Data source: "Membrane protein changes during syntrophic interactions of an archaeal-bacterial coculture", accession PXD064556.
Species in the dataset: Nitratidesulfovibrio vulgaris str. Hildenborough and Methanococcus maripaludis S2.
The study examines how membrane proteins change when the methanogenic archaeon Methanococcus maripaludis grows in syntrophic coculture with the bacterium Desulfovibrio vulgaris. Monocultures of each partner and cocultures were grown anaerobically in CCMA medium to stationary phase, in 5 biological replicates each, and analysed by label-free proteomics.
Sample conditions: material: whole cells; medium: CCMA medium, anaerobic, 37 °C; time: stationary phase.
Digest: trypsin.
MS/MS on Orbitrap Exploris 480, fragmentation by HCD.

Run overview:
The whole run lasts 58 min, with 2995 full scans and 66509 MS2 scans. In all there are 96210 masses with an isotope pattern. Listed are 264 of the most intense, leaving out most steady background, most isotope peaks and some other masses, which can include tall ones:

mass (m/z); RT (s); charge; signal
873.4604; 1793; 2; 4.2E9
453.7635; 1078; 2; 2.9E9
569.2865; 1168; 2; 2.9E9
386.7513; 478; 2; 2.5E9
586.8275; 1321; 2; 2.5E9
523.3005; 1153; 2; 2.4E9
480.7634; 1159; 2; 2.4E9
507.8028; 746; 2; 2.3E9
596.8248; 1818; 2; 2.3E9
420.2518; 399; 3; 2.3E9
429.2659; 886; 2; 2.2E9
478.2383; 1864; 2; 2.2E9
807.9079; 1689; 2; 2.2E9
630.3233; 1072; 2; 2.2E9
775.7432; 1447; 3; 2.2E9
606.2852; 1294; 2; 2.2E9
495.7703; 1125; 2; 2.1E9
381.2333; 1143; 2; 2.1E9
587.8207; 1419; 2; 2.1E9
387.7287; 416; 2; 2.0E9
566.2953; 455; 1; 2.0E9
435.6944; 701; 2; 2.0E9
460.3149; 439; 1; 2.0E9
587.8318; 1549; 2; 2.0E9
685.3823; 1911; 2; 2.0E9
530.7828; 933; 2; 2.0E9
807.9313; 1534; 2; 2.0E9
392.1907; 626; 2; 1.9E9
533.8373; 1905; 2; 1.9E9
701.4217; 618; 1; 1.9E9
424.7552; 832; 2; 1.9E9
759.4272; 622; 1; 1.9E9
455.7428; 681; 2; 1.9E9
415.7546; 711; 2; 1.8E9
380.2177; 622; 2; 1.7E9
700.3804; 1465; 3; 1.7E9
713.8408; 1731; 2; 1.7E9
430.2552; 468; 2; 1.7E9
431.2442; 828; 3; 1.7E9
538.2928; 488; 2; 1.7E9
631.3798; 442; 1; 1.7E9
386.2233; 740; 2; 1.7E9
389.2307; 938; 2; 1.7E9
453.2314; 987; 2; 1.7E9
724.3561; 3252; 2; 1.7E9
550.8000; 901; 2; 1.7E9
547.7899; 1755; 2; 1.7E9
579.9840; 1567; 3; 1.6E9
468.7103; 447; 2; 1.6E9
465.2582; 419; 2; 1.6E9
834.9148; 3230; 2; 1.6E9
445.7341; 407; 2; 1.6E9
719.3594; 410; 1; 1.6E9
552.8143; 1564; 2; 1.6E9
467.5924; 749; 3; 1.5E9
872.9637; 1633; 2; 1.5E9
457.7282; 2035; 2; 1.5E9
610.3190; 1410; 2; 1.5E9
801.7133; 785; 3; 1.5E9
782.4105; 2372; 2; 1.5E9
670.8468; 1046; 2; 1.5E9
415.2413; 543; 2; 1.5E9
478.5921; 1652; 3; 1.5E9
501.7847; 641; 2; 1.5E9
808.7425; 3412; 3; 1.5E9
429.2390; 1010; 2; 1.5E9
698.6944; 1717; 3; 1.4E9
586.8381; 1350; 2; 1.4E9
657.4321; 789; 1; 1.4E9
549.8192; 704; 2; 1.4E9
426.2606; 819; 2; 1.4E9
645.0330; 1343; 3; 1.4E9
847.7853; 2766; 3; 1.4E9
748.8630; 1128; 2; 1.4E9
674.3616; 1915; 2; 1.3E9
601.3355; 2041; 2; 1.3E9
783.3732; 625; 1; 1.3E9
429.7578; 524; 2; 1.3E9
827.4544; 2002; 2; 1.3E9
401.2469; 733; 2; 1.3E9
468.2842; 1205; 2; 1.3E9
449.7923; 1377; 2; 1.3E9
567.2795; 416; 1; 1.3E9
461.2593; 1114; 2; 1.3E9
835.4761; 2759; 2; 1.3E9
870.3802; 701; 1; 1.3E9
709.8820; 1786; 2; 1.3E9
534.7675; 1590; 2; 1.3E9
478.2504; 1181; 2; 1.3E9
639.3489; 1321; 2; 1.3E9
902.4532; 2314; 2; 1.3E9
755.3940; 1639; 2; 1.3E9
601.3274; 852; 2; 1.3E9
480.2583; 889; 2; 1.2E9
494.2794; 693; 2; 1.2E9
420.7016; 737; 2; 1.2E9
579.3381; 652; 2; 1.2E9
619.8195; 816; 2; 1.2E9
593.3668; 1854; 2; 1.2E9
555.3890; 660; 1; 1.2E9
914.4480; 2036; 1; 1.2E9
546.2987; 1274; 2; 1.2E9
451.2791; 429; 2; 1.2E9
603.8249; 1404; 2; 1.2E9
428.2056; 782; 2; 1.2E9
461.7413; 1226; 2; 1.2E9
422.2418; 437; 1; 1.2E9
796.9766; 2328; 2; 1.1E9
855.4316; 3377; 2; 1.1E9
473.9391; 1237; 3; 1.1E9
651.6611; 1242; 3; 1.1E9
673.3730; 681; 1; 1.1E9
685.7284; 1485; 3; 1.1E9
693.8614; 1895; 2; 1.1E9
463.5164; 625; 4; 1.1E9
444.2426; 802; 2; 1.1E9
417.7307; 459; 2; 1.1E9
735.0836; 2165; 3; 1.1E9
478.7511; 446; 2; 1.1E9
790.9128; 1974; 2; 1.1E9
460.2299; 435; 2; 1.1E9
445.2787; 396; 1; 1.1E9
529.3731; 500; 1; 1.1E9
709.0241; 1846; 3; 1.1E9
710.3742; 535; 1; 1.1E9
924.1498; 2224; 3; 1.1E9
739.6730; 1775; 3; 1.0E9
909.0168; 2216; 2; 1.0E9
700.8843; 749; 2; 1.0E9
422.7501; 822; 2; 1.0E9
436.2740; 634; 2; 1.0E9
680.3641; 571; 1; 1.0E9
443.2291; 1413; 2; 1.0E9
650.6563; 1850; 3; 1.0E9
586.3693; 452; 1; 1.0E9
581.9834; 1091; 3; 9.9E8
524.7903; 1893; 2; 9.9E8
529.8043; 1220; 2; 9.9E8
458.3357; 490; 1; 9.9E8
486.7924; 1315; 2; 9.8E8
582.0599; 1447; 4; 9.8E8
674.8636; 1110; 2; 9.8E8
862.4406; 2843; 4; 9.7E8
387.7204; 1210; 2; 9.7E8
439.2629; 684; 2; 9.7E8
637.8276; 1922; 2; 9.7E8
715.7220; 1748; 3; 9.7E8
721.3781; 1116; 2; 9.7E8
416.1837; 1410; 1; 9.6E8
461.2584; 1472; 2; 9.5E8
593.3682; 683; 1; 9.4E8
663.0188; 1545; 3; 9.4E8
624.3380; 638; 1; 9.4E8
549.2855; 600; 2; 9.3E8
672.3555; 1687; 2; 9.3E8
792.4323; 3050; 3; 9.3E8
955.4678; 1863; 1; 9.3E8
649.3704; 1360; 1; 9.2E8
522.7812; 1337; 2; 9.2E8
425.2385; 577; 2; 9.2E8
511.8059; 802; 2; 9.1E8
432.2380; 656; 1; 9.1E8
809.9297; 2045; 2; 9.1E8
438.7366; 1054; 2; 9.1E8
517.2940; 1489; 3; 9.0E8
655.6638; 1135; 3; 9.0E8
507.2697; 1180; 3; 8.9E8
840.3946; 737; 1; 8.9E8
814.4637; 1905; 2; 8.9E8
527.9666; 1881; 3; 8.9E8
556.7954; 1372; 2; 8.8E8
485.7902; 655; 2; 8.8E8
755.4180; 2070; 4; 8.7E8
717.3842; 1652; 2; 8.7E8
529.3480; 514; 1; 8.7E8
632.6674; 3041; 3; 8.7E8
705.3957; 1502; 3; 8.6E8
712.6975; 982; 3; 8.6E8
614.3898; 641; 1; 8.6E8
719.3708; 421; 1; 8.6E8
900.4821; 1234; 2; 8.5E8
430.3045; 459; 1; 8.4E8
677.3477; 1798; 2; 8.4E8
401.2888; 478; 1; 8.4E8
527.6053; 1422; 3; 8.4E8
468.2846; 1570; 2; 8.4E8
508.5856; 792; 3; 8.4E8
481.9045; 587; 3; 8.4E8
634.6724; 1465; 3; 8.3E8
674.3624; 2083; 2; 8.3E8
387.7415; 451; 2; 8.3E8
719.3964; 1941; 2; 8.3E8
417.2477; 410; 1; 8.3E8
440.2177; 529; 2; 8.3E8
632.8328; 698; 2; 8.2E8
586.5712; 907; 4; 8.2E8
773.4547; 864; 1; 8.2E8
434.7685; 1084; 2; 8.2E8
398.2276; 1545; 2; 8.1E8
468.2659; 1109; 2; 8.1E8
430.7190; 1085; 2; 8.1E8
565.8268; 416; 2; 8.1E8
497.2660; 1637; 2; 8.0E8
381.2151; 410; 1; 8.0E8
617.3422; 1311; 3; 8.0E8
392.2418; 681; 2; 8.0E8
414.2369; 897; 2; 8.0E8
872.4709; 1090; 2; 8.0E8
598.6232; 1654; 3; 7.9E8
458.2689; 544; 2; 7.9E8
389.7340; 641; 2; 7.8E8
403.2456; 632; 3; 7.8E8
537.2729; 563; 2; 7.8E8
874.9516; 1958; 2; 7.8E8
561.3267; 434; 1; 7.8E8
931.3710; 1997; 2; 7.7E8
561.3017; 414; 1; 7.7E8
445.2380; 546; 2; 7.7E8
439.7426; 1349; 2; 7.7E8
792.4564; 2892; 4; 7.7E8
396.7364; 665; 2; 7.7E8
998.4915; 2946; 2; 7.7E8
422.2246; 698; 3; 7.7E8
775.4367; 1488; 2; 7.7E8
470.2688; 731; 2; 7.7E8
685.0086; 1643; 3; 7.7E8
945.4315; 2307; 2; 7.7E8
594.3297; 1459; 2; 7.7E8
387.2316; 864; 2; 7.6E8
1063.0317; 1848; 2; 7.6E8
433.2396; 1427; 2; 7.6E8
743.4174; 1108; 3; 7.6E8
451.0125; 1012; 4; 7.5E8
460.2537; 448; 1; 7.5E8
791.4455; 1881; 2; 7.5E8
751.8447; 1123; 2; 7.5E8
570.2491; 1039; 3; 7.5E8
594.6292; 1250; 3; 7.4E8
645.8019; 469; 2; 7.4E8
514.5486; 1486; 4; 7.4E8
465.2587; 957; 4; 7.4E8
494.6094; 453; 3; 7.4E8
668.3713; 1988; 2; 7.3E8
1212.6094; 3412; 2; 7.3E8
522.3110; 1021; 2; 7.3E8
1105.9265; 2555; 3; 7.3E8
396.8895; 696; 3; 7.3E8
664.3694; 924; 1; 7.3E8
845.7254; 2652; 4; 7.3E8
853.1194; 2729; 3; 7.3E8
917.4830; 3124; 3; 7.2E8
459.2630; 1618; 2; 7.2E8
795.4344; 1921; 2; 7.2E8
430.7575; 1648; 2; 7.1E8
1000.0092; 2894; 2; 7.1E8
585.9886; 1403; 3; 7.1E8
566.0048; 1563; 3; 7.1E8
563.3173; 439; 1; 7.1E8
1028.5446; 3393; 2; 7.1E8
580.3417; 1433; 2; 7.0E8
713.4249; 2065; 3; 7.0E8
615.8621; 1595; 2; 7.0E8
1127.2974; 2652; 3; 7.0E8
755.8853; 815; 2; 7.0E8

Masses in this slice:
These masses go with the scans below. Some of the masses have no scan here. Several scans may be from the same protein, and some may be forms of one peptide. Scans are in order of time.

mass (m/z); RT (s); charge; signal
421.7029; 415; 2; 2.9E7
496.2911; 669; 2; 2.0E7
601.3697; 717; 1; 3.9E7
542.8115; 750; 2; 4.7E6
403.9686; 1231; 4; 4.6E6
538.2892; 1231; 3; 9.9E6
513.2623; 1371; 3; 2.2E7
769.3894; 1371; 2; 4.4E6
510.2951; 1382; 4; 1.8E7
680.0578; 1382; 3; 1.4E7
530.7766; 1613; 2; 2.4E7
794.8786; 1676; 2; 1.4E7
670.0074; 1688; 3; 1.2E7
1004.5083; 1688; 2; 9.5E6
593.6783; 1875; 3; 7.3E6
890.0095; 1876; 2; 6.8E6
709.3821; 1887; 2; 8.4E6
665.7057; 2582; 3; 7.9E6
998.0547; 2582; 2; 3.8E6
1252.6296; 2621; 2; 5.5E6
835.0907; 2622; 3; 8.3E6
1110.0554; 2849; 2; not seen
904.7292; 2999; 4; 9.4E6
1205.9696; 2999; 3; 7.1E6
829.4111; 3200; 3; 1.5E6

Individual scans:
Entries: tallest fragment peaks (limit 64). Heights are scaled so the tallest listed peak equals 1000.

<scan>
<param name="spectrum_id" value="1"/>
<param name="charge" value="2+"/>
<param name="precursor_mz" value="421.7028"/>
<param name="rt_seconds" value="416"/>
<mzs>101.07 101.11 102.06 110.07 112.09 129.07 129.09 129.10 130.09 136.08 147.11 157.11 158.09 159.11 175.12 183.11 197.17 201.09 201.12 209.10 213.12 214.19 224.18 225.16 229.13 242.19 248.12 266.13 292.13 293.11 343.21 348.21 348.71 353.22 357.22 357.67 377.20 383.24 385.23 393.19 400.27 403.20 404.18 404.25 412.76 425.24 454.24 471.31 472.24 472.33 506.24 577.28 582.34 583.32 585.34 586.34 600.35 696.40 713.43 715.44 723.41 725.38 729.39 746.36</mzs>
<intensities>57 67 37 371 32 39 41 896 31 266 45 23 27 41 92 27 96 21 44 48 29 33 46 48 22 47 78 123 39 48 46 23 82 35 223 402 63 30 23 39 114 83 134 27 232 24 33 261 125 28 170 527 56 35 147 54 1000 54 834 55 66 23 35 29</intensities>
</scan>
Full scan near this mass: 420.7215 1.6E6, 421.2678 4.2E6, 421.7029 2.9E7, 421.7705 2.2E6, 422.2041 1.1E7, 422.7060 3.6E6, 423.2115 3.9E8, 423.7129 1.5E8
First choice: GAHAEMAR
Conf.: 0.99
Assignments: a2+ (101.07), E immonium (102.06), H immonium (110.07), R-NH3 immonium (112.09), b2+ (129.07), y1-H2O+ (157.11), y1-NH3+ (158.09), y1+ (175.12), y2-NH3+ (229.13), b3-H2O+ (248.12), b3+ (266.13), y6++ (357.67), y3+ (377.20), y7++ (393.19), y4+ (506.24), y5+ (577.28)
Likely interfering peptide: KLEAPRK (2+), giving y1+ (147.11), b2+ (242.19), y3+ (400.27), y4+ (471.31), y5+ (600.35), y6+ (713.43)

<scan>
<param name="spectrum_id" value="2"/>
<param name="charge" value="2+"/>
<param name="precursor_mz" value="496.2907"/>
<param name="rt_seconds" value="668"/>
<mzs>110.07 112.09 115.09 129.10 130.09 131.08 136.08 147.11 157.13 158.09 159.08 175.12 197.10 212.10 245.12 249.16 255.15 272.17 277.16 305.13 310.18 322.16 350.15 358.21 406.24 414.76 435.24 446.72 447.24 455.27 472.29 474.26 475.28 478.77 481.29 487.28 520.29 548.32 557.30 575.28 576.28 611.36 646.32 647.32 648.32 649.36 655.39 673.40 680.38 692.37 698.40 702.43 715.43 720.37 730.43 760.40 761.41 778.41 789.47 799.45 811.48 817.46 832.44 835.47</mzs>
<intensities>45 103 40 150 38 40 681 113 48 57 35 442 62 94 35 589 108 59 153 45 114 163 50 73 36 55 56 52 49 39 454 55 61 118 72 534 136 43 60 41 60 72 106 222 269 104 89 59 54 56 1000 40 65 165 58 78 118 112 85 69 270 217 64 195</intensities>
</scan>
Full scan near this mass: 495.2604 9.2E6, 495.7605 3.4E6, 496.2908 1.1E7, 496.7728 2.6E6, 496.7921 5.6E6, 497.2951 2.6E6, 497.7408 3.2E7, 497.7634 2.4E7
First choice: YLSRPLSR
Conf.: 0.99
Assignments: R-NH3 immonium (112.09), Y immonium (136.08), y1-NH3+ (158.09), y1+ (175.12), y2-NH3+ (245.12), a2+ (249.16), b2+ (277.16), y6++ (358.21), y7-NH3++ (406.24), y7++ (414.76), y4-NH3+ (455.27), y4+ (472.29), precursor-H2O++ (487.28), b4+ (520.29), y5-NH3+ (611.36), y6-NH3+ (698.40), a6+ (702.43), y6+ (715.43), b6+ (730.43), a7+ (789.47), b7-H2O+ (799.45), y7-NH3+ (811.48), b7+ (817.46)

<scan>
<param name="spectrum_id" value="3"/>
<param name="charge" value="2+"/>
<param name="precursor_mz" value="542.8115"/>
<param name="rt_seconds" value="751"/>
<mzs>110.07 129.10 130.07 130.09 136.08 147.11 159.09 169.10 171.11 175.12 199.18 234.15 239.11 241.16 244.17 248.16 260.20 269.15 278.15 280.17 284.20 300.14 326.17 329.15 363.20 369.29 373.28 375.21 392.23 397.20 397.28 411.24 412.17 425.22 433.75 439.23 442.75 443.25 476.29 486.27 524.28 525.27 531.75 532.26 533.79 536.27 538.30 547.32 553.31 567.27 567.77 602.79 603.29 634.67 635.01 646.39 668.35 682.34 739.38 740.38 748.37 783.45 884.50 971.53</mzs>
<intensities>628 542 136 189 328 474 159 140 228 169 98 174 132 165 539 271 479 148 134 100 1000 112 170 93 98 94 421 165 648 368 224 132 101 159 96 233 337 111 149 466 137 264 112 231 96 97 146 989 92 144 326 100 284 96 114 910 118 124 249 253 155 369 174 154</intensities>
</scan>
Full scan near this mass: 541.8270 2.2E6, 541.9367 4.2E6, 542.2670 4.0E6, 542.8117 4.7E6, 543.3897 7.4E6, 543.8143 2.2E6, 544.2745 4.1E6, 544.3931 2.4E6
First choice: ISTHVALTSR
Conf.: 0.99
Assignments: H immonium (110.07), y1+ (175.12), VAL internal (284.20), y3+ (363.20), y7++ (392.23), a4+ (411.24), y8-H2O++ (433.75), b4+ (439.23), y8++ (442.75), y4+ (476.29), y9++ (486.27), b5+ (538.30), y5+ (547.32), y6+ (646.39), y7+ (783.45), y8+ (884.50), y9+ (971.53)

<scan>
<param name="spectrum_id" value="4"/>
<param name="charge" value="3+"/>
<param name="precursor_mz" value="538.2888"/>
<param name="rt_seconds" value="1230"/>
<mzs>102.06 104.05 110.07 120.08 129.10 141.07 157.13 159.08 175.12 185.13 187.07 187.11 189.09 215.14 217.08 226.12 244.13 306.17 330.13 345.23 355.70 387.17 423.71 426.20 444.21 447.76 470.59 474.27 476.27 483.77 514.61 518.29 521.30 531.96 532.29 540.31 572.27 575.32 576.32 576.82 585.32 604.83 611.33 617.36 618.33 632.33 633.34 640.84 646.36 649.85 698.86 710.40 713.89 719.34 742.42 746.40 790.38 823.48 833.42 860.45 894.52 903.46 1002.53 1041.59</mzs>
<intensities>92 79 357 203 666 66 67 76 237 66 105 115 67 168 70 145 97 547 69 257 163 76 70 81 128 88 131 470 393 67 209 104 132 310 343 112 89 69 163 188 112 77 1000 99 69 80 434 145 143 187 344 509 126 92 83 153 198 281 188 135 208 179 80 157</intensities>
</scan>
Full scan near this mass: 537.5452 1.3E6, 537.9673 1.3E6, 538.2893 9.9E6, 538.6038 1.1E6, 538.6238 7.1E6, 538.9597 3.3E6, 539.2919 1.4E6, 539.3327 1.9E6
First choice: ADKEQFALVHEGLR
Conf.: 0.99
Assignments: E immonium (102.06), H immonium (110.07), F immonium (120.08), AL-CO internal (157.13), a2+ (159.08), y1+ (175.12), AL internal (185.13), b2+ (187.07), DK internal (244.13), y5++ (306.17), y3+ (345.23), y6++ (355.70), b4-H2O+ (426.20), b4+ (444.21), y8++ (447.76), y4+ (474.27), y12+++ (476.27), y13+++ (514.61), y9++ (521.30), b5+ (572.27), y10-H2O++ (576.32), y10-NH3++ (576.82), y10++ (585.32), y5+ (611.33), y11-H2O++ (640.84), y11++ (649.85), y6+ (710.40), y12++ (713.89), b6+ (719.34), b7+ (790.38), y7+ (823.48), y8+ (894.52), b8+ (903.46), b9+ (1002.53), y9+ (1041.59)
Likely interfering peptide: DVDVALDTAR (2+), giving b3+ (330.13), y5+ (575.32), y6+ (646.36), y8+ (860.45)

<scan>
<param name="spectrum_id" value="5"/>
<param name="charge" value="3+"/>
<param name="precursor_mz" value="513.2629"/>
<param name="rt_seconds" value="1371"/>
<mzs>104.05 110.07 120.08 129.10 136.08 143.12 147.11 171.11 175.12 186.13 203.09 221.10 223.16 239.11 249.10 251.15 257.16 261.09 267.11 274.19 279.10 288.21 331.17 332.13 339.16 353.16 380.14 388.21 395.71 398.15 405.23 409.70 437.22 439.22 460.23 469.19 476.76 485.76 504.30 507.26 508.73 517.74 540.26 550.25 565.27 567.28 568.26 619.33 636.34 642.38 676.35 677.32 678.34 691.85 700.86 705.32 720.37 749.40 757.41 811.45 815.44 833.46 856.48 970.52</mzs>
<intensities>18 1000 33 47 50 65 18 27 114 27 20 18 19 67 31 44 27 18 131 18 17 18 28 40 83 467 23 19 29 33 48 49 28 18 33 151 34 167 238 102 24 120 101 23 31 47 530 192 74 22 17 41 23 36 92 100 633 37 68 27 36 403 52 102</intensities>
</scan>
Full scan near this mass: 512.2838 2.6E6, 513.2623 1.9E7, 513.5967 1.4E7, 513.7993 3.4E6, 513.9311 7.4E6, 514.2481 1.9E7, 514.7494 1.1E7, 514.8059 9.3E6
First choice: HEMAVHLTDVMVR
Conf.: 0.99
Assignments: M immonium (104.05), H immonium (110.07), AV-CO internal (143.12), AV internal (171.11), y1+ (175.12), MA internal (203.09), HL-CO internal (223.16), a2+ (239.11), b2-H2O+ (249.10), HL internal (251.15), y2-NH3+ (257.16), EM internal (261.09), b2+ (267.11), y2+ (274.19), EMA internal (332.13), b6++ (353.16), b3-H2O+ (380.14), y3-NH3+ (388.21), b3+ (398.15), y3+ (405.23), b7++ (409.70), b8++ (460.23), b4+ (469.19), y8-H2O++ (476.76), y8++ (485.76), y4+ (504.30), precursor-H2O+++ (507.26), b9-H2O++ (508.73), b9++ (517.74), a5+ (540.26), b5-H2O+ (550.25), b10++ (567.28), b5+ (568.26), y5+ (619.33), y11++ (636.34), a6+ (677.32), y12-H2O++ (691.85), y12++ (700.86), b6+ (705.32), y6+ (720.37), y7-H2O+ (815.44), y7+ (833.46), y8+ (970.52)

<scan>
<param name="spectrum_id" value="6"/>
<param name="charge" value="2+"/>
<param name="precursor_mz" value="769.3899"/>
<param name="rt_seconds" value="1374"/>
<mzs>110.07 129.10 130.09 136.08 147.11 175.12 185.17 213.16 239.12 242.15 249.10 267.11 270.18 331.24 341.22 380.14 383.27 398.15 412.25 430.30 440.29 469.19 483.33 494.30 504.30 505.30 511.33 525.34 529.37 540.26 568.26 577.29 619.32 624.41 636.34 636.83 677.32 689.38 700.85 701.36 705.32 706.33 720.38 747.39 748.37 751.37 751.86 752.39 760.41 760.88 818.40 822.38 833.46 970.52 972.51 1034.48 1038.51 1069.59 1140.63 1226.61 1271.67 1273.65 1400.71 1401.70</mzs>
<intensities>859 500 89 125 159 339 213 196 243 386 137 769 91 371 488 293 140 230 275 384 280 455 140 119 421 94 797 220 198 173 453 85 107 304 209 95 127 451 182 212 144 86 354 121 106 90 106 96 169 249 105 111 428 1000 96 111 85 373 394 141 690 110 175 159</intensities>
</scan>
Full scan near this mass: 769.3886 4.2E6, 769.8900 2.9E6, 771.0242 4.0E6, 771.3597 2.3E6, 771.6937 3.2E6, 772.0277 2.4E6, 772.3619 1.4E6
Same neutral mass as scan 5, at another charge and at about the same time. Recurring here: scan 5's b6+, y1+, y4+, y6+, y7+, y8+, y11++ and y12++.
First choice: HEMAVHLTDVMVR
Conf.: 0.99
Assignments: H immonium (110.07), y1+ (175.12), a2+ (239.12), b2-H2O+ (249.10), b2+ (267.11), b3-H2O+ (380.14), b3+ (398.15), b4+ (469.19), y4+ (504.30), a5+ (540.26), b5+ (568.26), y11++ (636.34), a6+ (677.32), y12++ (700.85), y12++ isotope (701.36), b6+ (705.32), y6+ (720.38), precursor-NH3++ (760.88), b7+ (818.40), y7+ (833.46), y8+ (970.52), b9+ (1034.48), y9+ (1069.59), y10+ (1140.63), y11+ (1271.67), y12+ (1400.71)

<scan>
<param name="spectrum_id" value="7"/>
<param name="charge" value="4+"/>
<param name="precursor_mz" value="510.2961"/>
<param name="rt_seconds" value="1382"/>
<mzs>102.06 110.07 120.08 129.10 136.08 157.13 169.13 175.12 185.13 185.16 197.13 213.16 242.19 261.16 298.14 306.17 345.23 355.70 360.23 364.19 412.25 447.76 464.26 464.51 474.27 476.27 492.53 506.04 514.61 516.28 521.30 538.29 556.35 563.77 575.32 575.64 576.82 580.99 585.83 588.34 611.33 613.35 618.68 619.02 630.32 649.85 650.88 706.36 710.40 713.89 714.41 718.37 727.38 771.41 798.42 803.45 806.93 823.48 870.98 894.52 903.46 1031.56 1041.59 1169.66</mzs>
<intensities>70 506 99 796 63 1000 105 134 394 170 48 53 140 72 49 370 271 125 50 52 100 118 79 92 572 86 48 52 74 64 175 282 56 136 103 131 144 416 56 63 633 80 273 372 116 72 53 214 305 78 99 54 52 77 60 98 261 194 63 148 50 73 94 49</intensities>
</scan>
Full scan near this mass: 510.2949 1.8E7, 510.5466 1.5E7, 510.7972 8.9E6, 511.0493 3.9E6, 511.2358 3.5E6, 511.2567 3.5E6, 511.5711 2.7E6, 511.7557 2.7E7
Relative to scan 4, this peptide measures about 425.31 Da heavier. The peaks in common include scan 4's y8+, y8++, y9+, y9++, y11++, y12++, y12+++ and y13+++.
First choice: AILKADKEQFALVHEGLR
Conf.: 0.99
Assignments: E immonium (102.06), H immonium (110.07), F immonium (120.08), a2+ (157.13), y1+ (175.12), b2+ (185.13), LV-CO internal (185.16), LV internal (213.16), LK internal (242.19), y5++ (306.17), y3+ (345.23), y6++ (355.70), y7++ (412.25), y8++ (447.76), y16++++ (464.26), y16++++ isotope (464.51), y4+ (474.27), y12+++ (476.27), y17++++ (492.53), precursor-NH3++++ (506.04), y13+++ (514.61), y9++ (521.30), y14+++ (538.29), y10-NH3++ (576.82), y15+++ (580.99), y5+ (611.33), y16+++ (618.68), y16+++ isotope (619.02), y11++ (649.85), y6+ (710.40), y12++ (713.89), y13++ (771.41), y14-NH3++ (798.42), y14++ (806.93), y7+ (823.48), y15++ (870.98), y8+ (894.52), y9+ (1041.59), y10+ (1169.66)

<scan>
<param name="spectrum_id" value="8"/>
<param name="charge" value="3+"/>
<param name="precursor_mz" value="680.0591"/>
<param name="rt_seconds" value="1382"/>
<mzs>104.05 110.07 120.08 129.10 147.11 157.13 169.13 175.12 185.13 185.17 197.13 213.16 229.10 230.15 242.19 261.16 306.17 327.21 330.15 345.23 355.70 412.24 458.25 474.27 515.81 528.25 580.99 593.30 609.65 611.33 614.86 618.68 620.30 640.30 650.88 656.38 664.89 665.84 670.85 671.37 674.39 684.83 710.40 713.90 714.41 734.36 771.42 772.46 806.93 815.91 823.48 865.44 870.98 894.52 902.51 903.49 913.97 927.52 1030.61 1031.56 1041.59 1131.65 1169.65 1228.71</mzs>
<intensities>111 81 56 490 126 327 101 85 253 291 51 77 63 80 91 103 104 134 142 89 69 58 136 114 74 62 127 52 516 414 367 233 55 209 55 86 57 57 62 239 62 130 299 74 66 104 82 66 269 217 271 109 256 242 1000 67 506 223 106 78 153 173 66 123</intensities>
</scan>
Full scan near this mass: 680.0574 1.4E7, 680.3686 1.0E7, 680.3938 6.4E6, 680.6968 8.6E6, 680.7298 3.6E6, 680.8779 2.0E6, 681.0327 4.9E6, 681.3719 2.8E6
The same neutral mass as scan 7, at another charge and at about the same time. Shared peaks include scan 7's y9+, y10+, y12++, y13++, y14++, y15++, y15+++ and y16+++.
First choice: AILKADKEQFALVHEGLR
Conf.: 0.99
Assignments: H immonium (110.07), F immonium (120.08), a2+ (157.13), y1+ (175.12), b2+ (185.13), y5++ (306.17), y3+ (345.23), y6++ (355.70), y7++ (412.24), y4+ (474.27), y15+++ (580.99), y5+ (611.33), y16+++ (618.68), b12-NH3++ (656.38), b12++ (664.89), y6+ (710.40), y12++ (713.90), y13++ (771.42), y14++ (806.93), y7+ (823.48), y15++ (870.98), y8+ (894.52), y16++ (927.52), y9+ (1041.59), y10+ (1169.65)

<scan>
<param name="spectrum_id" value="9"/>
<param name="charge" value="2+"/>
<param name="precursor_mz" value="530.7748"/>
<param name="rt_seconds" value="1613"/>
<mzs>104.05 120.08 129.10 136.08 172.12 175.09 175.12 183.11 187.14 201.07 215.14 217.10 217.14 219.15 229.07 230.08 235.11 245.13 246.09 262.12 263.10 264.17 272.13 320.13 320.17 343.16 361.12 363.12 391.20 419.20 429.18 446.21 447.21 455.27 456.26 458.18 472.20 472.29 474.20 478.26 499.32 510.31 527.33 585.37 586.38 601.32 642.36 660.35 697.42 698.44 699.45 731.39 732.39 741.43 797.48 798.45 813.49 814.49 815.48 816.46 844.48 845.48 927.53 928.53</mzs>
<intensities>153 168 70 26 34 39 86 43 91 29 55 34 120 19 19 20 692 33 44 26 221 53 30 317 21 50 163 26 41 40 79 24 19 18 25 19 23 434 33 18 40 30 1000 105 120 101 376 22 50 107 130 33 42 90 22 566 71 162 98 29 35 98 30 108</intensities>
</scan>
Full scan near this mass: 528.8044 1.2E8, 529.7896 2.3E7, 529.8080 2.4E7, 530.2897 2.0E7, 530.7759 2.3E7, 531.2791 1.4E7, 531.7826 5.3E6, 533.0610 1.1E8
First choice: DFGVDPALAR
Conf.: 0.90
Assignments: F immonium (120.08), y1+ (175.12), a2+ (235.11), b2+ (263.10), y5++ (264.17), GVD internal (272.13), b3+ (320.13), a4+ (391.20), b4+ (419.20), y5-NH3+ (510.31), y5+ (527.33), y6+ (642.36), y7+ (741.43), y8+ (798.45)
Likely interfering peptide: MNDLIPISR (2+), giving b2+ (246.09), b3+ (361.12), y4+ (472.29), b4+ (474.20), y5+ (585.37), y7+ (813.49), y8+ (927.53)

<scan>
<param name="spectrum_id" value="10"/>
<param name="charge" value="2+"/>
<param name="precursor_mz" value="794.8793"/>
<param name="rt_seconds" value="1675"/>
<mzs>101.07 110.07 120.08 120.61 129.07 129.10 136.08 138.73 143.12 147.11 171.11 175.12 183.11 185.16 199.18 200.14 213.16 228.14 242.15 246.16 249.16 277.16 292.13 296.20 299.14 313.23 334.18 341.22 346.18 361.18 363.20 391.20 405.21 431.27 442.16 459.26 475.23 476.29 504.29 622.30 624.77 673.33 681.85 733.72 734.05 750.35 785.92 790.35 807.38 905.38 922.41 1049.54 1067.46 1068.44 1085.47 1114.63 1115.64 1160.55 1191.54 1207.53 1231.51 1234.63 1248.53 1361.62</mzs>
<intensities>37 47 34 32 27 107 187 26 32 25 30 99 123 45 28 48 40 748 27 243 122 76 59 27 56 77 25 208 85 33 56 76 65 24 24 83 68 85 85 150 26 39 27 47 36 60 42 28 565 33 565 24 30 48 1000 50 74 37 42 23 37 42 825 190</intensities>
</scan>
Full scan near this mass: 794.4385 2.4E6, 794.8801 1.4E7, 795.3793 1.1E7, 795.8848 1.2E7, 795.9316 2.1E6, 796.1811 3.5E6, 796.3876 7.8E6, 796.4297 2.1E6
First choice: GAVLYYDGQFNDAR
Conf.: 0.99
Assignments: a2+ (101.07), F immonium (120.08), b2+ (129.07), Y immonium (136.08), AV-CO internal (143.12), AV internal (171.11), y1+ (175.12), VL-CO internal (185.16), a3+ (200.14), VL internal (213.16), b3+ (228.14), y2+ (246.16), LY-CO internal (249.16), LY internal (277.16), a4+ (313.23), b4+ (341.22), y3+ (361.18), YYD internal (442.16), y4+ (475.23), a5+ (476.29), b5+ (504.29), y5+ (622.30), y10++ (624.77), y6+ (750.35), y7-NH3+ (790.35), y7+ (807.38), y8-NH3+ (905.38), y8+ (922.41), y9-H2O+ (1067.46), y9-NH3+ (1068.44), y9+ (1085.47), y10-NH3+ (1231.51), y10+ (1248.53), y11+ (1361.62)

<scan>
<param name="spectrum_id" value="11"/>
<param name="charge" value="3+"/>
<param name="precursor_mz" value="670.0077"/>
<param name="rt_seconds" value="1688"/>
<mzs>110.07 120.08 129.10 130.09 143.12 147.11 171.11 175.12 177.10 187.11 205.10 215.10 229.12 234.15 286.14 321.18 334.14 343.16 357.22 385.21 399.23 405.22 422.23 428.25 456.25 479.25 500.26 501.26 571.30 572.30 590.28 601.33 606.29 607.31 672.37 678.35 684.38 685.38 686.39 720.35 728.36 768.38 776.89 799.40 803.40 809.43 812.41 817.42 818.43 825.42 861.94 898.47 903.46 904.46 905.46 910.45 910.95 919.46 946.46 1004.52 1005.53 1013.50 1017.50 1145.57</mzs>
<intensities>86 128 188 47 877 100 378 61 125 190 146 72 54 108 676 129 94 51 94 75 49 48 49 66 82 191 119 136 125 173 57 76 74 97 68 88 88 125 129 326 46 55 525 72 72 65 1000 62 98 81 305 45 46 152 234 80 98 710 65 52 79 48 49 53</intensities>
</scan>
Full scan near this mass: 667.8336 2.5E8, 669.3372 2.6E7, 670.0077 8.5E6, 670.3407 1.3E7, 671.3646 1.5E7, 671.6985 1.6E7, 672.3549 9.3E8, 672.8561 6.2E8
First choice: GLDVALVERDDFAQGTSSK
Conf.: 0.99
Assignments: F immonium (120.08), y1-H2O+ (129.10), y1-NH3+ (130.09), a2+ (143.12), y1+ (147.11), b2+ (171.11), DV-CO internal (187.11), DV internal (215.10), LD internal (229.12), y2+ (234.15), b3+ (286.14), y3+ (321.18), DFA internal (334.14), b4+ (385.21), LDVA internal (399.23), y4+ (422.23), a5+ (428.25), b5+ (456.25), y5+ (479.25), y6-NH3+ (590.28), y11++ (606.29), y6+ (607.31), y7+ (678.35), y13++ (720.35), y14++ (776.89), y15-H2O++ (803.40), y15++ (812.41), y8+ (825.42), y16++ (861.94), y17-H2O++ (910.45), y17-NH3++ (910.95), y17++ (919.46)

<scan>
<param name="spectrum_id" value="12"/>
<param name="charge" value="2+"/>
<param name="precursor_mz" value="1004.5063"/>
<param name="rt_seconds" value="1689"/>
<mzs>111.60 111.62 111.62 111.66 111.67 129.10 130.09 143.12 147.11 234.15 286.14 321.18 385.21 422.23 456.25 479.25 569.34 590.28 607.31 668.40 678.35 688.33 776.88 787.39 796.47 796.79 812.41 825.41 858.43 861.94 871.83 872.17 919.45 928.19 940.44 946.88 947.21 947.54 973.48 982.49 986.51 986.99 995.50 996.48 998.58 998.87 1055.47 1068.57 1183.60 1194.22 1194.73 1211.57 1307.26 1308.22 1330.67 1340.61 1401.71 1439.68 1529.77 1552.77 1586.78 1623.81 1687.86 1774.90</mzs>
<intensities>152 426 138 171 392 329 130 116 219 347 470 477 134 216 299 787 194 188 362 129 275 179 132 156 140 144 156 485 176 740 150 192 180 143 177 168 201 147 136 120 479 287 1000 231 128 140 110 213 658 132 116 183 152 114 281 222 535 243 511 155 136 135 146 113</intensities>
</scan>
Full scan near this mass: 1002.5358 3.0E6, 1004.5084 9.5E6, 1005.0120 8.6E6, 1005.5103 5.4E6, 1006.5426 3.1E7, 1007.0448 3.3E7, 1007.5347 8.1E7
Same neutral mass as scan 11, in a different charge state and at about the same time. The peaks in common include scan 11's y5+, y6+, y7+, y8+, y14++, y15++, y16++ and y17++.
First choice: GLDVALVERDDFAQGTSSK
Conf.: 0.99
Assignments: y1-H2O+ (129.10), y1-NH3+ (130.09), a2+ (143.12), y1+ (147.11), y2+ (234.15), b3+ (286.14), y3+ (321.18), b4+ (385.21), y4+ (422.23), b5+ (456.25), y5+ (479.25), b6+ (569.34), y6-NH3+ (590.28), y6+ (607.31), b7+ (668.40), y7+ (678.35), y14++ (776.88), y15++ (812.41), y8+ (825.41), y16++ (861.94), y17++ (919.45), y9+ (940.44), precursor-H2O++ (995.50), y10+ (1055.47), b10+ (1068.57), b11+ (1183.60), y11+ (1211.57), b12+ (1330.67), y12+ (1340.61), b13+ (1401.71), y13+ (1439.68), b14+ (1529.77), y14+ (1552.77), b15+ (1586.78), y15+ (1623.81)

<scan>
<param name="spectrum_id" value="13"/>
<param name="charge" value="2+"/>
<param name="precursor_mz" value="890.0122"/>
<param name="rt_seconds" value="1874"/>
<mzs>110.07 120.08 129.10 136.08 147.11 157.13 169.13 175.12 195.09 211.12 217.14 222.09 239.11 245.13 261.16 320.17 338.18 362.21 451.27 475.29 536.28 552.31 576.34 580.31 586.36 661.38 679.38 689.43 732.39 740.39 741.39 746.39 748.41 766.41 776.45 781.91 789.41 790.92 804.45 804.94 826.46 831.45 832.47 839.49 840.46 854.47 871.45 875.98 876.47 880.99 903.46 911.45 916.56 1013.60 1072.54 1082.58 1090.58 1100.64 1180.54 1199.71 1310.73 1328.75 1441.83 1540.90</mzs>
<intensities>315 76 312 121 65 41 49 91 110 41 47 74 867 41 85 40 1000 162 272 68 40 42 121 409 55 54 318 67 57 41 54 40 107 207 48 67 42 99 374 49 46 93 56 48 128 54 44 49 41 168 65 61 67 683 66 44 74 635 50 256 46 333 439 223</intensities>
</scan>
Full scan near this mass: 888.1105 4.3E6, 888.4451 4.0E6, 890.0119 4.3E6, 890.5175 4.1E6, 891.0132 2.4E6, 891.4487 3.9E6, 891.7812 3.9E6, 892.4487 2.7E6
First choice: THVIEVSPGGLLTITGGK
Conf.: 0.99
Assignments: H immonium (110.07), y1-H2O+ (129.10), y1+ (147.11), a2+ (211.12), b2+ (239.11), y3+ (261.16), b3-H2O+ (320.17), b3+ (338.18), y4+ (362.21), b4+ (451.27), y5+ (475.29), y6+ (576.34), b5+ (580.31), b6+ (679.38), b7-H2O+ (748.41), b7+ (766.41), y17++ (839.49), y10+ (916.56), y11+ (1013.60), y12+ (1100.64), y13+ (1199.71), y14+ (1328.75), y15+ (1441.83), y16+ (1540.90)

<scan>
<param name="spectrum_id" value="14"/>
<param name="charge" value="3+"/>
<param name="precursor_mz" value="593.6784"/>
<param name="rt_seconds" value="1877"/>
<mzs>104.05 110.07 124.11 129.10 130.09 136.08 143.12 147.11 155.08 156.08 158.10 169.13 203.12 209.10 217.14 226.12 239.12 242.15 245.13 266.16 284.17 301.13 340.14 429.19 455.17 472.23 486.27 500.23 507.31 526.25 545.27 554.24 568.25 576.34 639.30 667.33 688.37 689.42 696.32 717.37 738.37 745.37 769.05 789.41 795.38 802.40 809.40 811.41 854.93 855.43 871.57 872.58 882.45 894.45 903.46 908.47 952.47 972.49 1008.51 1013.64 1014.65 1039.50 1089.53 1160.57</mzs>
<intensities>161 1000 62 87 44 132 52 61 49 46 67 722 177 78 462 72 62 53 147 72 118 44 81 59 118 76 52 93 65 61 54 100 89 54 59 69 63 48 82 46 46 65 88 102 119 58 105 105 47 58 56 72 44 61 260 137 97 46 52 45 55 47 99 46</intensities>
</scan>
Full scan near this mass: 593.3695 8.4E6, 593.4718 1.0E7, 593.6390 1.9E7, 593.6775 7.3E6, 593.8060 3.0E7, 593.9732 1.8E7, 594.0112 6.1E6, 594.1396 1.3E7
The same neutral mass as scan 13, at another charge and at about the same time. Recurring here: that scan's b2+, y1+ and y6+.
First choice: THVIEVSPGGLLTITGGK
Conf.: 0.90
Assignments: H immonium (110.07), y1-H2O+ (129.10), y1-NH3+ (130.09), y1+ (147.11), b2+ (239.12), y11++ (507.31), y6+ (576.34), y7+ (689.42)

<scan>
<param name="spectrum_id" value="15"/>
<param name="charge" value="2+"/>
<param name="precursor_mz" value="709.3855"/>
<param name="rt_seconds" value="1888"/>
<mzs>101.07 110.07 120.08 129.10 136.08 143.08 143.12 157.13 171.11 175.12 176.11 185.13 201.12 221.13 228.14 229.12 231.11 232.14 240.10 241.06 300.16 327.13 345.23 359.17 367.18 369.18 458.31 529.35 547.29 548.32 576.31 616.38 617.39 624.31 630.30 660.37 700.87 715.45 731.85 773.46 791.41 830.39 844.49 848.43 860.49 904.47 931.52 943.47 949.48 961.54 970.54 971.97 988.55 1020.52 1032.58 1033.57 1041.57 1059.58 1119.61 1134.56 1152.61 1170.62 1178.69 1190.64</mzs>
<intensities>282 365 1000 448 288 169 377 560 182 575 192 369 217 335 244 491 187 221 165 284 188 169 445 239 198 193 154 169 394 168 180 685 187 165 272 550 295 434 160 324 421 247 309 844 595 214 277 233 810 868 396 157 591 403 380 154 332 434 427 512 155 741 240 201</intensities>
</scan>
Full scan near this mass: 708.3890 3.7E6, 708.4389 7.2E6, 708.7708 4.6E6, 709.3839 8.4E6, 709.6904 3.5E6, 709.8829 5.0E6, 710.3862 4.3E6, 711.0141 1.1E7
First choice: GIINATGPFSDGLR
Conf.: 0.90
Assignments: F immonium (120.08), a2+ (143.12), b2+ (171.11), y1+ (175.12), y3+ (345.23), y5+ (547.29), precursor-NH3++ (700.87), y7+ (791.41), y8+ (848.43), y9+ (949.48), y10+ (1020.52), y11+ (1134.56)
Likely interfering peptide: LDASATSILTEAAR (2+), giving b2+ (229.12), b3+ (300.16), y6+ (660.37), y7+ (773.46), y8+ (860.49), y9+ (961.54), y10+ (1032.58), y11+ (1119.61), y12+ (1190.64)

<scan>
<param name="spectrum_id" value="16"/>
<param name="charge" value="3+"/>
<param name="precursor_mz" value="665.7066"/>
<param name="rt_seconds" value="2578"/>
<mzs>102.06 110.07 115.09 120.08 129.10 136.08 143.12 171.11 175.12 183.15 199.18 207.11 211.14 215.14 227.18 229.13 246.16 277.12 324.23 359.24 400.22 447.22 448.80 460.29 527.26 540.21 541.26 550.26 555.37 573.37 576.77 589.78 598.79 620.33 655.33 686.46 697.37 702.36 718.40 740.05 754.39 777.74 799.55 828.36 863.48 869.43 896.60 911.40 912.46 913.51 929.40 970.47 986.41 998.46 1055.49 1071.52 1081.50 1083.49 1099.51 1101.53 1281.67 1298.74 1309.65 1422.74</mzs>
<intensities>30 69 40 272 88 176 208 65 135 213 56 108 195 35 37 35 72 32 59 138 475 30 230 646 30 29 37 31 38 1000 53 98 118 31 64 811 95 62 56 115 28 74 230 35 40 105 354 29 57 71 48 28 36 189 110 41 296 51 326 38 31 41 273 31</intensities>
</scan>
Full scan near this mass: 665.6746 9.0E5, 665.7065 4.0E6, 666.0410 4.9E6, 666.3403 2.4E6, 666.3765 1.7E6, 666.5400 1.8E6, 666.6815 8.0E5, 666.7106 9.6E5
First choice: GLFELHGDETPLILTLAR
Conf.: 0.99
Assignments: E immonium (102.06), H immonium (110.07), F immonium (120.08), a2+ (143.12), b2+ (171.11), y1+ (175.12), PL-CO internal (183.15), LI-CO internal (199.18), PL internal (211.14), LT internal (215.14), LI internal (227.18), y2-NH3+ (229.13), y2+ (246.16), FE internal (277.12), PLI internal (324.23), y3+ (359.24), b4+ (447.22), y8++ (448.80), y4+ (460.29), b10-H2O++ (541.26), b10++ (550.26), y5-H2O+ (555.37), y5+ (573.37), b11-H2O++ (589.78), b11++ (598.79), b12++ (655.33), y6+ (686.46), b6+ (697.37), y13++ (718.40), b7+ (754.39), y7+ (799.55), y8+ (896.60), a9+ (970.47), b9+ (998.46), a10+ (1071.52), b10-H2O+ (1081.50), b10+ (1099.51), y12+ (1298.74), b12+ (1309.65), b13+ (1422.74)

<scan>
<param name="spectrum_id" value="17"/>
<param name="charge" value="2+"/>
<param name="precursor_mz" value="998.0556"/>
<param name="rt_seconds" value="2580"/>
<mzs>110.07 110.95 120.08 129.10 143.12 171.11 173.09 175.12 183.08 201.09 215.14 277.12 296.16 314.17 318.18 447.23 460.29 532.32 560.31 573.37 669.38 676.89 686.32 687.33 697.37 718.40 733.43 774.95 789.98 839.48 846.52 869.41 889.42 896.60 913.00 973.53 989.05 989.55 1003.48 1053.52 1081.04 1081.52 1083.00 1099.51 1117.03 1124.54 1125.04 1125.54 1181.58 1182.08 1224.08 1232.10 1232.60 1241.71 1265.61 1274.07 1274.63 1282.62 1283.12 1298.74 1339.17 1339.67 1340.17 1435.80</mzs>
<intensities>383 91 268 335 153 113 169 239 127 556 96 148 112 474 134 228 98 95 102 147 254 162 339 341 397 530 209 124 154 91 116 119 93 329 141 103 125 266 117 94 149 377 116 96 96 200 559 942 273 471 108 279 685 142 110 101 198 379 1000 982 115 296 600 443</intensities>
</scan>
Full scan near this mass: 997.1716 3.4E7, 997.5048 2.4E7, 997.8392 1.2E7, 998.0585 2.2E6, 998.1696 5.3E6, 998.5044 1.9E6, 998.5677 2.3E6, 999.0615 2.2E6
The same neutral mass as scan 16, at another charge and at about the same time. Shared peaks include that scan's b6+, b10+, y1+, y4+, y5+, y8+, y12+ and y13++.
First choice: GLFELHGDETPLILTLAR
Conf.: 0.99
Assignments: H immonium (110.07), F immonium (120.08), a2+ (143.12), b2+ (171.11), y1+ (175.12), b3+ (318.18), b4+ (447.23), y4+ (460.29), b5+ (560.31), y5+ (573.37), a6+ (669.38), b6+ (697.37), y13++ (718.40), y14++ (774.95), y15++ (839.48), b8+ (869.41), y8+ (896.60), y16++ (913.00), precursor-H2O++ (989.05), precursor-NH3++ (989.55), b10+ (1099.51), y11+ (1241.71), y12+ (1298.74), y13+ (1435.80)

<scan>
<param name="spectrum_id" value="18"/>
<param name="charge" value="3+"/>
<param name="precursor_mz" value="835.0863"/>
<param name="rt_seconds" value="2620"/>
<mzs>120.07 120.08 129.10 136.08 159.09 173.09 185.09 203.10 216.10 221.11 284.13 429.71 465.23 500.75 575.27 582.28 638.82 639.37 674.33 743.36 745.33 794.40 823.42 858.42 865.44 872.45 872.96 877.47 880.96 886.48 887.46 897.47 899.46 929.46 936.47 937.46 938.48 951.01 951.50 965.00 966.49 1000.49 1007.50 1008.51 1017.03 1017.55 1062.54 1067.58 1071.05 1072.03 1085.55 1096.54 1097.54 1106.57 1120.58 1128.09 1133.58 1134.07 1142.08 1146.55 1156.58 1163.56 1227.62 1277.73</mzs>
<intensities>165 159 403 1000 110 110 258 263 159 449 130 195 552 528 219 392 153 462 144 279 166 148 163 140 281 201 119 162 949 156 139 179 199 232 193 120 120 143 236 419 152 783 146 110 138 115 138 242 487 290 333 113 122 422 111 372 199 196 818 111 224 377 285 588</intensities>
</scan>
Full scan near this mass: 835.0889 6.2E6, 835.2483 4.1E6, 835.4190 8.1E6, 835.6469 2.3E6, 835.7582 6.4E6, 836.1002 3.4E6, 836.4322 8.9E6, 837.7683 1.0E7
First choice: QREMEALAAYLAAWRPAPDAATT
Conf.: 0.99
Assignments: y1+ (120.07), Y immonium (136.08), W immonium (159.09), AT internal (173.09), y2-H2O+ (203.10), y2+ (221.11), APD internal (284.13), b7++ (429.71), b8++ (465.23), b9++ (500.75), y6+ (575.27), b10++ (582.28), b11++ (638.82), y8+ (743.36), b6+ (745.33), b14-NH3++ (794.40), y16++ (823.42), b7+ (858.42), b15-NH3++ (872.45), b15++ (880.96), y9+ (899.46), b8+ (929.46), b17++ (965.00), b9+ (1000.49), b19-NH3++ (1062.54), b19++ (1071.05), y10+ (1085.55), b20-H2O++ (1097.54), b20++ (1106.57), b21-NH3++ (1133.58), b21++ (1142.08), b10-NH3+ (1146.55), y11+ (1156.58), b10+ (1163.56), y12+ (1227.62)

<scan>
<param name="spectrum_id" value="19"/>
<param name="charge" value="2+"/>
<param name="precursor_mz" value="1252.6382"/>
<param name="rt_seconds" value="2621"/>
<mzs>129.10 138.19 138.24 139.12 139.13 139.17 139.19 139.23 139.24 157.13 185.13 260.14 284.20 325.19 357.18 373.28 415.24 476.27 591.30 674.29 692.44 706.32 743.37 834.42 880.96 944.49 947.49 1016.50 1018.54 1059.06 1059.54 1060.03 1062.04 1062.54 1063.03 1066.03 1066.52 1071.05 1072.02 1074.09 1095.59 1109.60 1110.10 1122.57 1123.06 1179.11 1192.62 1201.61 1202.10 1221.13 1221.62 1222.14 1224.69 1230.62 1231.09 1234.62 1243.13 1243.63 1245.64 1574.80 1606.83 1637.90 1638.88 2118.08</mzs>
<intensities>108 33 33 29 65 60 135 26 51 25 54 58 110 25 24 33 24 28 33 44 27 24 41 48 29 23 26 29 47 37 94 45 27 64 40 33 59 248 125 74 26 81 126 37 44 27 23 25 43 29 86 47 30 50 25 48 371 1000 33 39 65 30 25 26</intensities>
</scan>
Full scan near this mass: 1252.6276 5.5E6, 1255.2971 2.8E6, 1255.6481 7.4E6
First choice: QREMEALAAYLAAWRPAPDAATT at M+1
Conf.: 0.30
Assignments: AL-CO internal (157.13), AL internal (185.13), b5+ (674.29), y8+ (743.37), b15++ (880.96), b19-H2O++ (1062.04), b19-NH3++ (1062.54), b19++ (1071.05), y22-H2O++ (1179.11), b22++ (1192.62), precursor-H2O++ (1243.13), precursor-NH3++ (1243.63), y15+ (1574.80)

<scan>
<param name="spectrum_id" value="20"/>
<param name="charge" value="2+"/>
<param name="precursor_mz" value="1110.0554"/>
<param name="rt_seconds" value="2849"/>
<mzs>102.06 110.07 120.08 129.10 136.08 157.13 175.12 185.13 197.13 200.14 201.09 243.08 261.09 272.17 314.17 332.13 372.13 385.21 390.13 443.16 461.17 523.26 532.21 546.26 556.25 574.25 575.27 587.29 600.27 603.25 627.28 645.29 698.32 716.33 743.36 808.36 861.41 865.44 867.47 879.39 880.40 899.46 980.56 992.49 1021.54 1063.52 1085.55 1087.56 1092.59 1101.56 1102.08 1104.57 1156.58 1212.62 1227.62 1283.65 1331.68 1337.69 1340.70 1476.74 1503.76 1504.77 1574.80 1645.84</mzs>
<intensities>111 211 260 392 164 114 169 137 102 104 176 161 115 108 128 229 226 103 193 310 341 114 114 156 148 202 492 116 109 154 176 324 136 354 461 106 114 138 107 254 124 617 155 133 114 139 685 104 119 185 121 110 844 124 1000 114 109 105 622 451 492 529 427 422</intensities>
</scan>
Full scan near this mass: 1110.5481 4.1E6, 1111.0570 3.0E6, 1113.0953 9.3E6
Compared with scan 18, the neutral mass is about 284.14 Da lighter. Recurring here: scan 18's y6+, y8+, y9+, y10+, y11+ and y12+.
First choice: EMEALAAYLAAWRPAPDAATT
Conf.: 0.99
Assignments: a1+ (102.06), Y immonium (136.08), AL-CO internal (157.13), AL internal (185.13), EA internal (201.09), b2-H2O+ (243.08), b2+ (261.09), EAL internal (314.17), MEA internal (332.13), b3-H2O+ (372.13), EALA internal (385.21), b3+ (390.13), b4-H2O+ (443.16), b4+ (461.17), a5+ (546.26), b5-H2O+ (556.25), b5+ (574.25), y6+ (575.27), b6-H2O+ (627.28), b6+ (645.29), b7-H2O+ (698.32), b7+ (716.33), y8+ (743.36), b8+ (879.39), y9+ (899.46), b9+ (992.49), b10+ (1063.52), y10+ (1085.55), y11+ (1156.58), y12+ (1227.62), y13+ (1340.70), b13+ (1476.74), y14+ (1503.76), y14+ isotope (1504.77), y15+ (1574.80), y16+ (1645.84)

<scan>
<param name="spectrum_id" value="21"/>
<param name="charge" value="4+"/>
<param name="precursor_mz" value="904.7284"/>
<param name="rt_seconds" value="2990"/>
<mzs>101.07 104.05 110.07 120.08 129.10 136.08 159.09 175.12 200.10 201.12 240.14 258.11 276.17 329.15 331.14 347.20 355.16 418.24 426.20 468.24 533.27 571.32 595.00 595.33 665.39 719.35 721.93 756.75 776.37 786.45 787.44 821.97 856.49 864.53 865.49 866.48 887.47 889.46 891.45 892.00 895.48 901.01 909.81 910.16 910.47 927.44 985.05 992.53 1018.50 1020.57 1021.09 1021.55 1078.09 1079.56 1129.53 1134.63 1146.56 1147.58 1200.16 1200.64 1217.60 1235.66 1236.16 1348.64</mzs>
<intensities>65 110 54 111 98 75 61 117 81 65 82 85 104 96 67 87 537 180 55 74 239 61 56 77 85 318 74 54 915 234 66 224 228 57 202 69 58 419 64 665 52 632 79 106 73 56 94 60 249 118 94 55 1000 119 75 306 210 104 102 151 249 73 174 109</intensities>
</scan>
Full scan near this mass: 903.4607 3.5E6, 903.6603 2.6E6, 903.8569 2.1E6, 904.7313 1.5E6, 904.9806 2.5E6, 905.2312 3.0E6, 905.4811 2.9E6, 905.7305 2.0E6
First choice: RLPLGLVDVQHTLEASAPAADIMAQELGWDAATR
Conf.: 0.99
Assignments: Q immonium (101.07), M immonium (104.05), H immonium (110.07), W immonium (159.09), y1+ (175.12), AQ internal (200.10), APA internal (240.14), QE internal (258.11), y2+ (276.17), AQE internal (329.15), MAQ internal (331.14), y3+ (347.20), PAAD internal (355.16), y4+ (418.24), y5+ (533.27), b12++ (665.39), y6+ (719.35), b13++ (721.93), b22+++ (756.75), y7+ (776.37), b14++ (786.45), b15++ (821.97), b16-H2O++ (856.49), b8+ (864.53), b16++ (865.49), y8+ (889.46), b17-H2O++ (892.00), b17++ (901.01), b26+++ (909.81), b19++ (985.05), y9+ (1018.50), b20++ (1020.57), b21++ (1078.09), y10-NH3+ (1129.53), b22++ (1134.63), y10+ (1146.56), b23++ (1200.16), y11+ (1217.60), b24++ (1235.66), b24++ isotope (1236.16), y12+ (1348.64)

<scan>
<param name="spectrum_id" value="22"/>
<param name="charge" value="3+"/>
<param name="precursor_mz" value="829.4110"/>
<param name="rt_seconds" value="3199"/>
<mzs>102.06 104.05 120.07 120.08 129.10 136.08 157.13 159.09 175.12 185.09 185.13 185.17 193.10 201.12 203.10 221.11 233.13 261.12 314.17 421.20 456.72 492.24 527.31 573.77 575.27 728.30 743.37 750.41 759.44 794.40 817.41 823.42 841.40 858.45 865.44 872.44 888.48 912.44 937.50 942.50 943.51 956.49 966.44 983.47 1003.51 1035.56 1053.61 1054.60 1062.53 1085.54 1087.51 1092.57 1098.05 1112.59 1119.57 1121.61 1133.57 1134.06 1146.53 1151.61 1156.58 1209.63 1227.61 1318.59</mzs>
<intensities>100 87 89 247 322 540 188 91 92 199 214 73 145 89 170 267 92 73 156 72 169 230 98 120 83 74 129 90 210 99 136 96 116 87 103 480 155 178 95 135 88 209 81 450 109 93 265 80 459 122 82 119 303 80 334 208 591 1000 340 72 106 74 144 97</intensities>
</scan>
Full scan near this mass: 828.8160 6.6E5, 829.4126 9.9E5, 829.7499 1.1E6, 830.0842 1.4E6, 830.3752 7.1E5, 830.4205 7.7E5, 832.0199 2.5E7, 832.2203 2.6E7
Compared with scan 18, this peptide measures about 17.03 Da lighter. Recurring here: scan 18's y1+, y2+, y6+, y8+, y10+, y11+, y12+ and y16++. Moved by the same mass, divided by the ion's charge: scan 18's b6+ to 728.30, b7+ to 841.40, b7++ to 421.20, b8+ to 912.44, b8++ to 456.72.
First choice: (pyro)-QREMEALAAYLAAWRPAPDAATT
Conf.: 0.99
Assignments: y1-H2O+ (102.06), M immonium (104.05), y1+ (120.07), Y immonium (136.08), AL-CO internal (157.13), W immonium (159.09), AL internal (185.13), y2-H2O+ (203.10), y2+ (221.11), EAL internal (314.17), b7++ (421.20), b8++ (456.72), b9++ (492.24), b10++ (573.77), y6+ (575.27), b6+ (728.30), y8+ (743.37), b14++ (794.40), y16++ (823.42), b7+ (841.40), b15++ (872.44), b8+ (912.44), b17++ (956.49), b9-NH3+ (966.44), b9+ (983.47), b19++ (1062.53), y10+ (1085.54), b20++ (1098.05), b21++ (1133.57), b21++ isotope (1134.06), b10+ (1146.53), y11+ (1156.58), y12-H2O+ (1209.63), y12+ (1227.61)

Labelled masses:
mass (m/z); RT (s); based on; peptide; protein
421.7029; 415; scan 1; GAHAEMAR; Glycerol-3-phosphate dehydrogenase (Q726H6)
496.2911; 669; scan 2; YLSRPLSR; Glycerol-3-phosphate dehydrogenase (Q726H6)
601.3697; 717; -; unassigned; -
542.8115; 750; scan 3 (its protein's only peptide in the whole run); ISTHVALTSR; MMP1425 (or a close relative) (rests on one peptide)
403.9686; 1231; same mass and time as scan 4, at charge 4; ADKEQFALVHEGLR; Glycerol-3-phosphate dehydrogenase (Q726H6)
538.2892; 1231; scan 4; ADKEQFALVHEGLR; Glycerol-3-phosphate dehydrogenase (Q726H6)
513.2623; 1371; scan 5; HEMAVHLTDVMVR; Glycerol-3-phosphate dehydrogenase (Q726H6)
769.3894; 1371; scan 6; HEMAVHLTDVMVR; Glycerol-3-phosphate dehydrogenase (Q726H6)
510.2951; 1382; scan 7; AILKADKEQFALVHEGLR; Glycerol-3-phosphate dehydrogenase (Q726H6)
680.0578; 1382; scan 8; AILKADKEQFALVHEGLR; Glycerol-3-phosphate dehydrogenase (Q726H6)
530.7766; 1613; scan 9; DFGVDPALAR; Glycerol-3-phosphate dehydrogenase (Q726H6)
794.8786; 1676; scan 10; GAVLYYDGQFNDAR; Glycerol-3-phosphate dehydrogenase (Q726H6)
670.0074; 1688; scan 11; GLDVALVERDDFAQGTSSK; Glycerol-3-phosphate dehydrogenase (Q726H6)
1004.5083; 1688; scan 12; GLDVALVERDDFAQGTSSK; Glycerol-3-phosphate dehydrogenase (Q726H6)
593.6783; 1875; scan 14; THVIEVSPGGLLTITGGK; Glycerol-3-phosphate dehydrogenase (Q726H6)
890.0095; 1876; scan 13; THVIEVSPGGLLTITGGK; Glycerol-3-phosphate dehydrogenase (Q726H6)
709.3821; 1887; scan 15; GIINATGPFSDGLR; Glycerol-3-phosphate dehydrogenase (Q726H6)
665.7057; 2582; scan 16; GLFELHGDETPLILTLAR; Glycerol-3-phosphate dehydrogenase (Q726H6)
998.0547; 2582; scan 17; GLFELHGDETPLILTLAR; Glycerol-3-phosphate dehydrogenase (Q726H6)
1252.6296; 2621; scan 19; QREMEALAAYLAAWRPAPDAATT at M+1 (only a guess); Glycerol-3-phosphate dehydrogenase (Q726H6), if the peptide is right
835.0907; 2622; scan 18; QREMEALAAYLAAWRPAPDAATT; Glycerol-3-phosphate dehydrogenase (Q726H6)
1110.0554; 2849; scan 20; EMEALAAYLAAWRPAPDAATT; Glycerol-3-phosphate dehydrogenase (Q726H6)
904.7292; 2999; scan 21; RLPLGLVDVQHTLEASAPAADIMAQELGWDAATR; Glycerol-3-phosphate dehydrogenase (Q726H6)
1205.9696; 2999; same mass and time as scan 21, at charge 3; RLPLGLVDVQHTLEASAPAADIMAQELGWDAATR; Glycerol-3-phosphate dehydrogenase (Q726H6)
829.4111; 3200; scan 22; (pyro)-QREMEALAAYLAAWRPAPDAATT; Glycerol-3-phosphate dehydrogenase (Q726H6)

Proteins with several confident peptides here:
- Scans 1, 2, 4, 5, 6, 7, 8, 9, 10, 11, 12, 13, 14, 15, 16, 17, 18, 20, 21 and 22: 14 peptides of Glycerol-3-phosphate dehydrogenase (DVU_3132, Q726H6, Nitratidesulfovibrio vulgaris). These scans cover residues 38-56, 71-88, 160-173, 225-238, 322-329, 357-374, 417-452 and 477-546 of its 546 residues. Scan 19 may belong here too.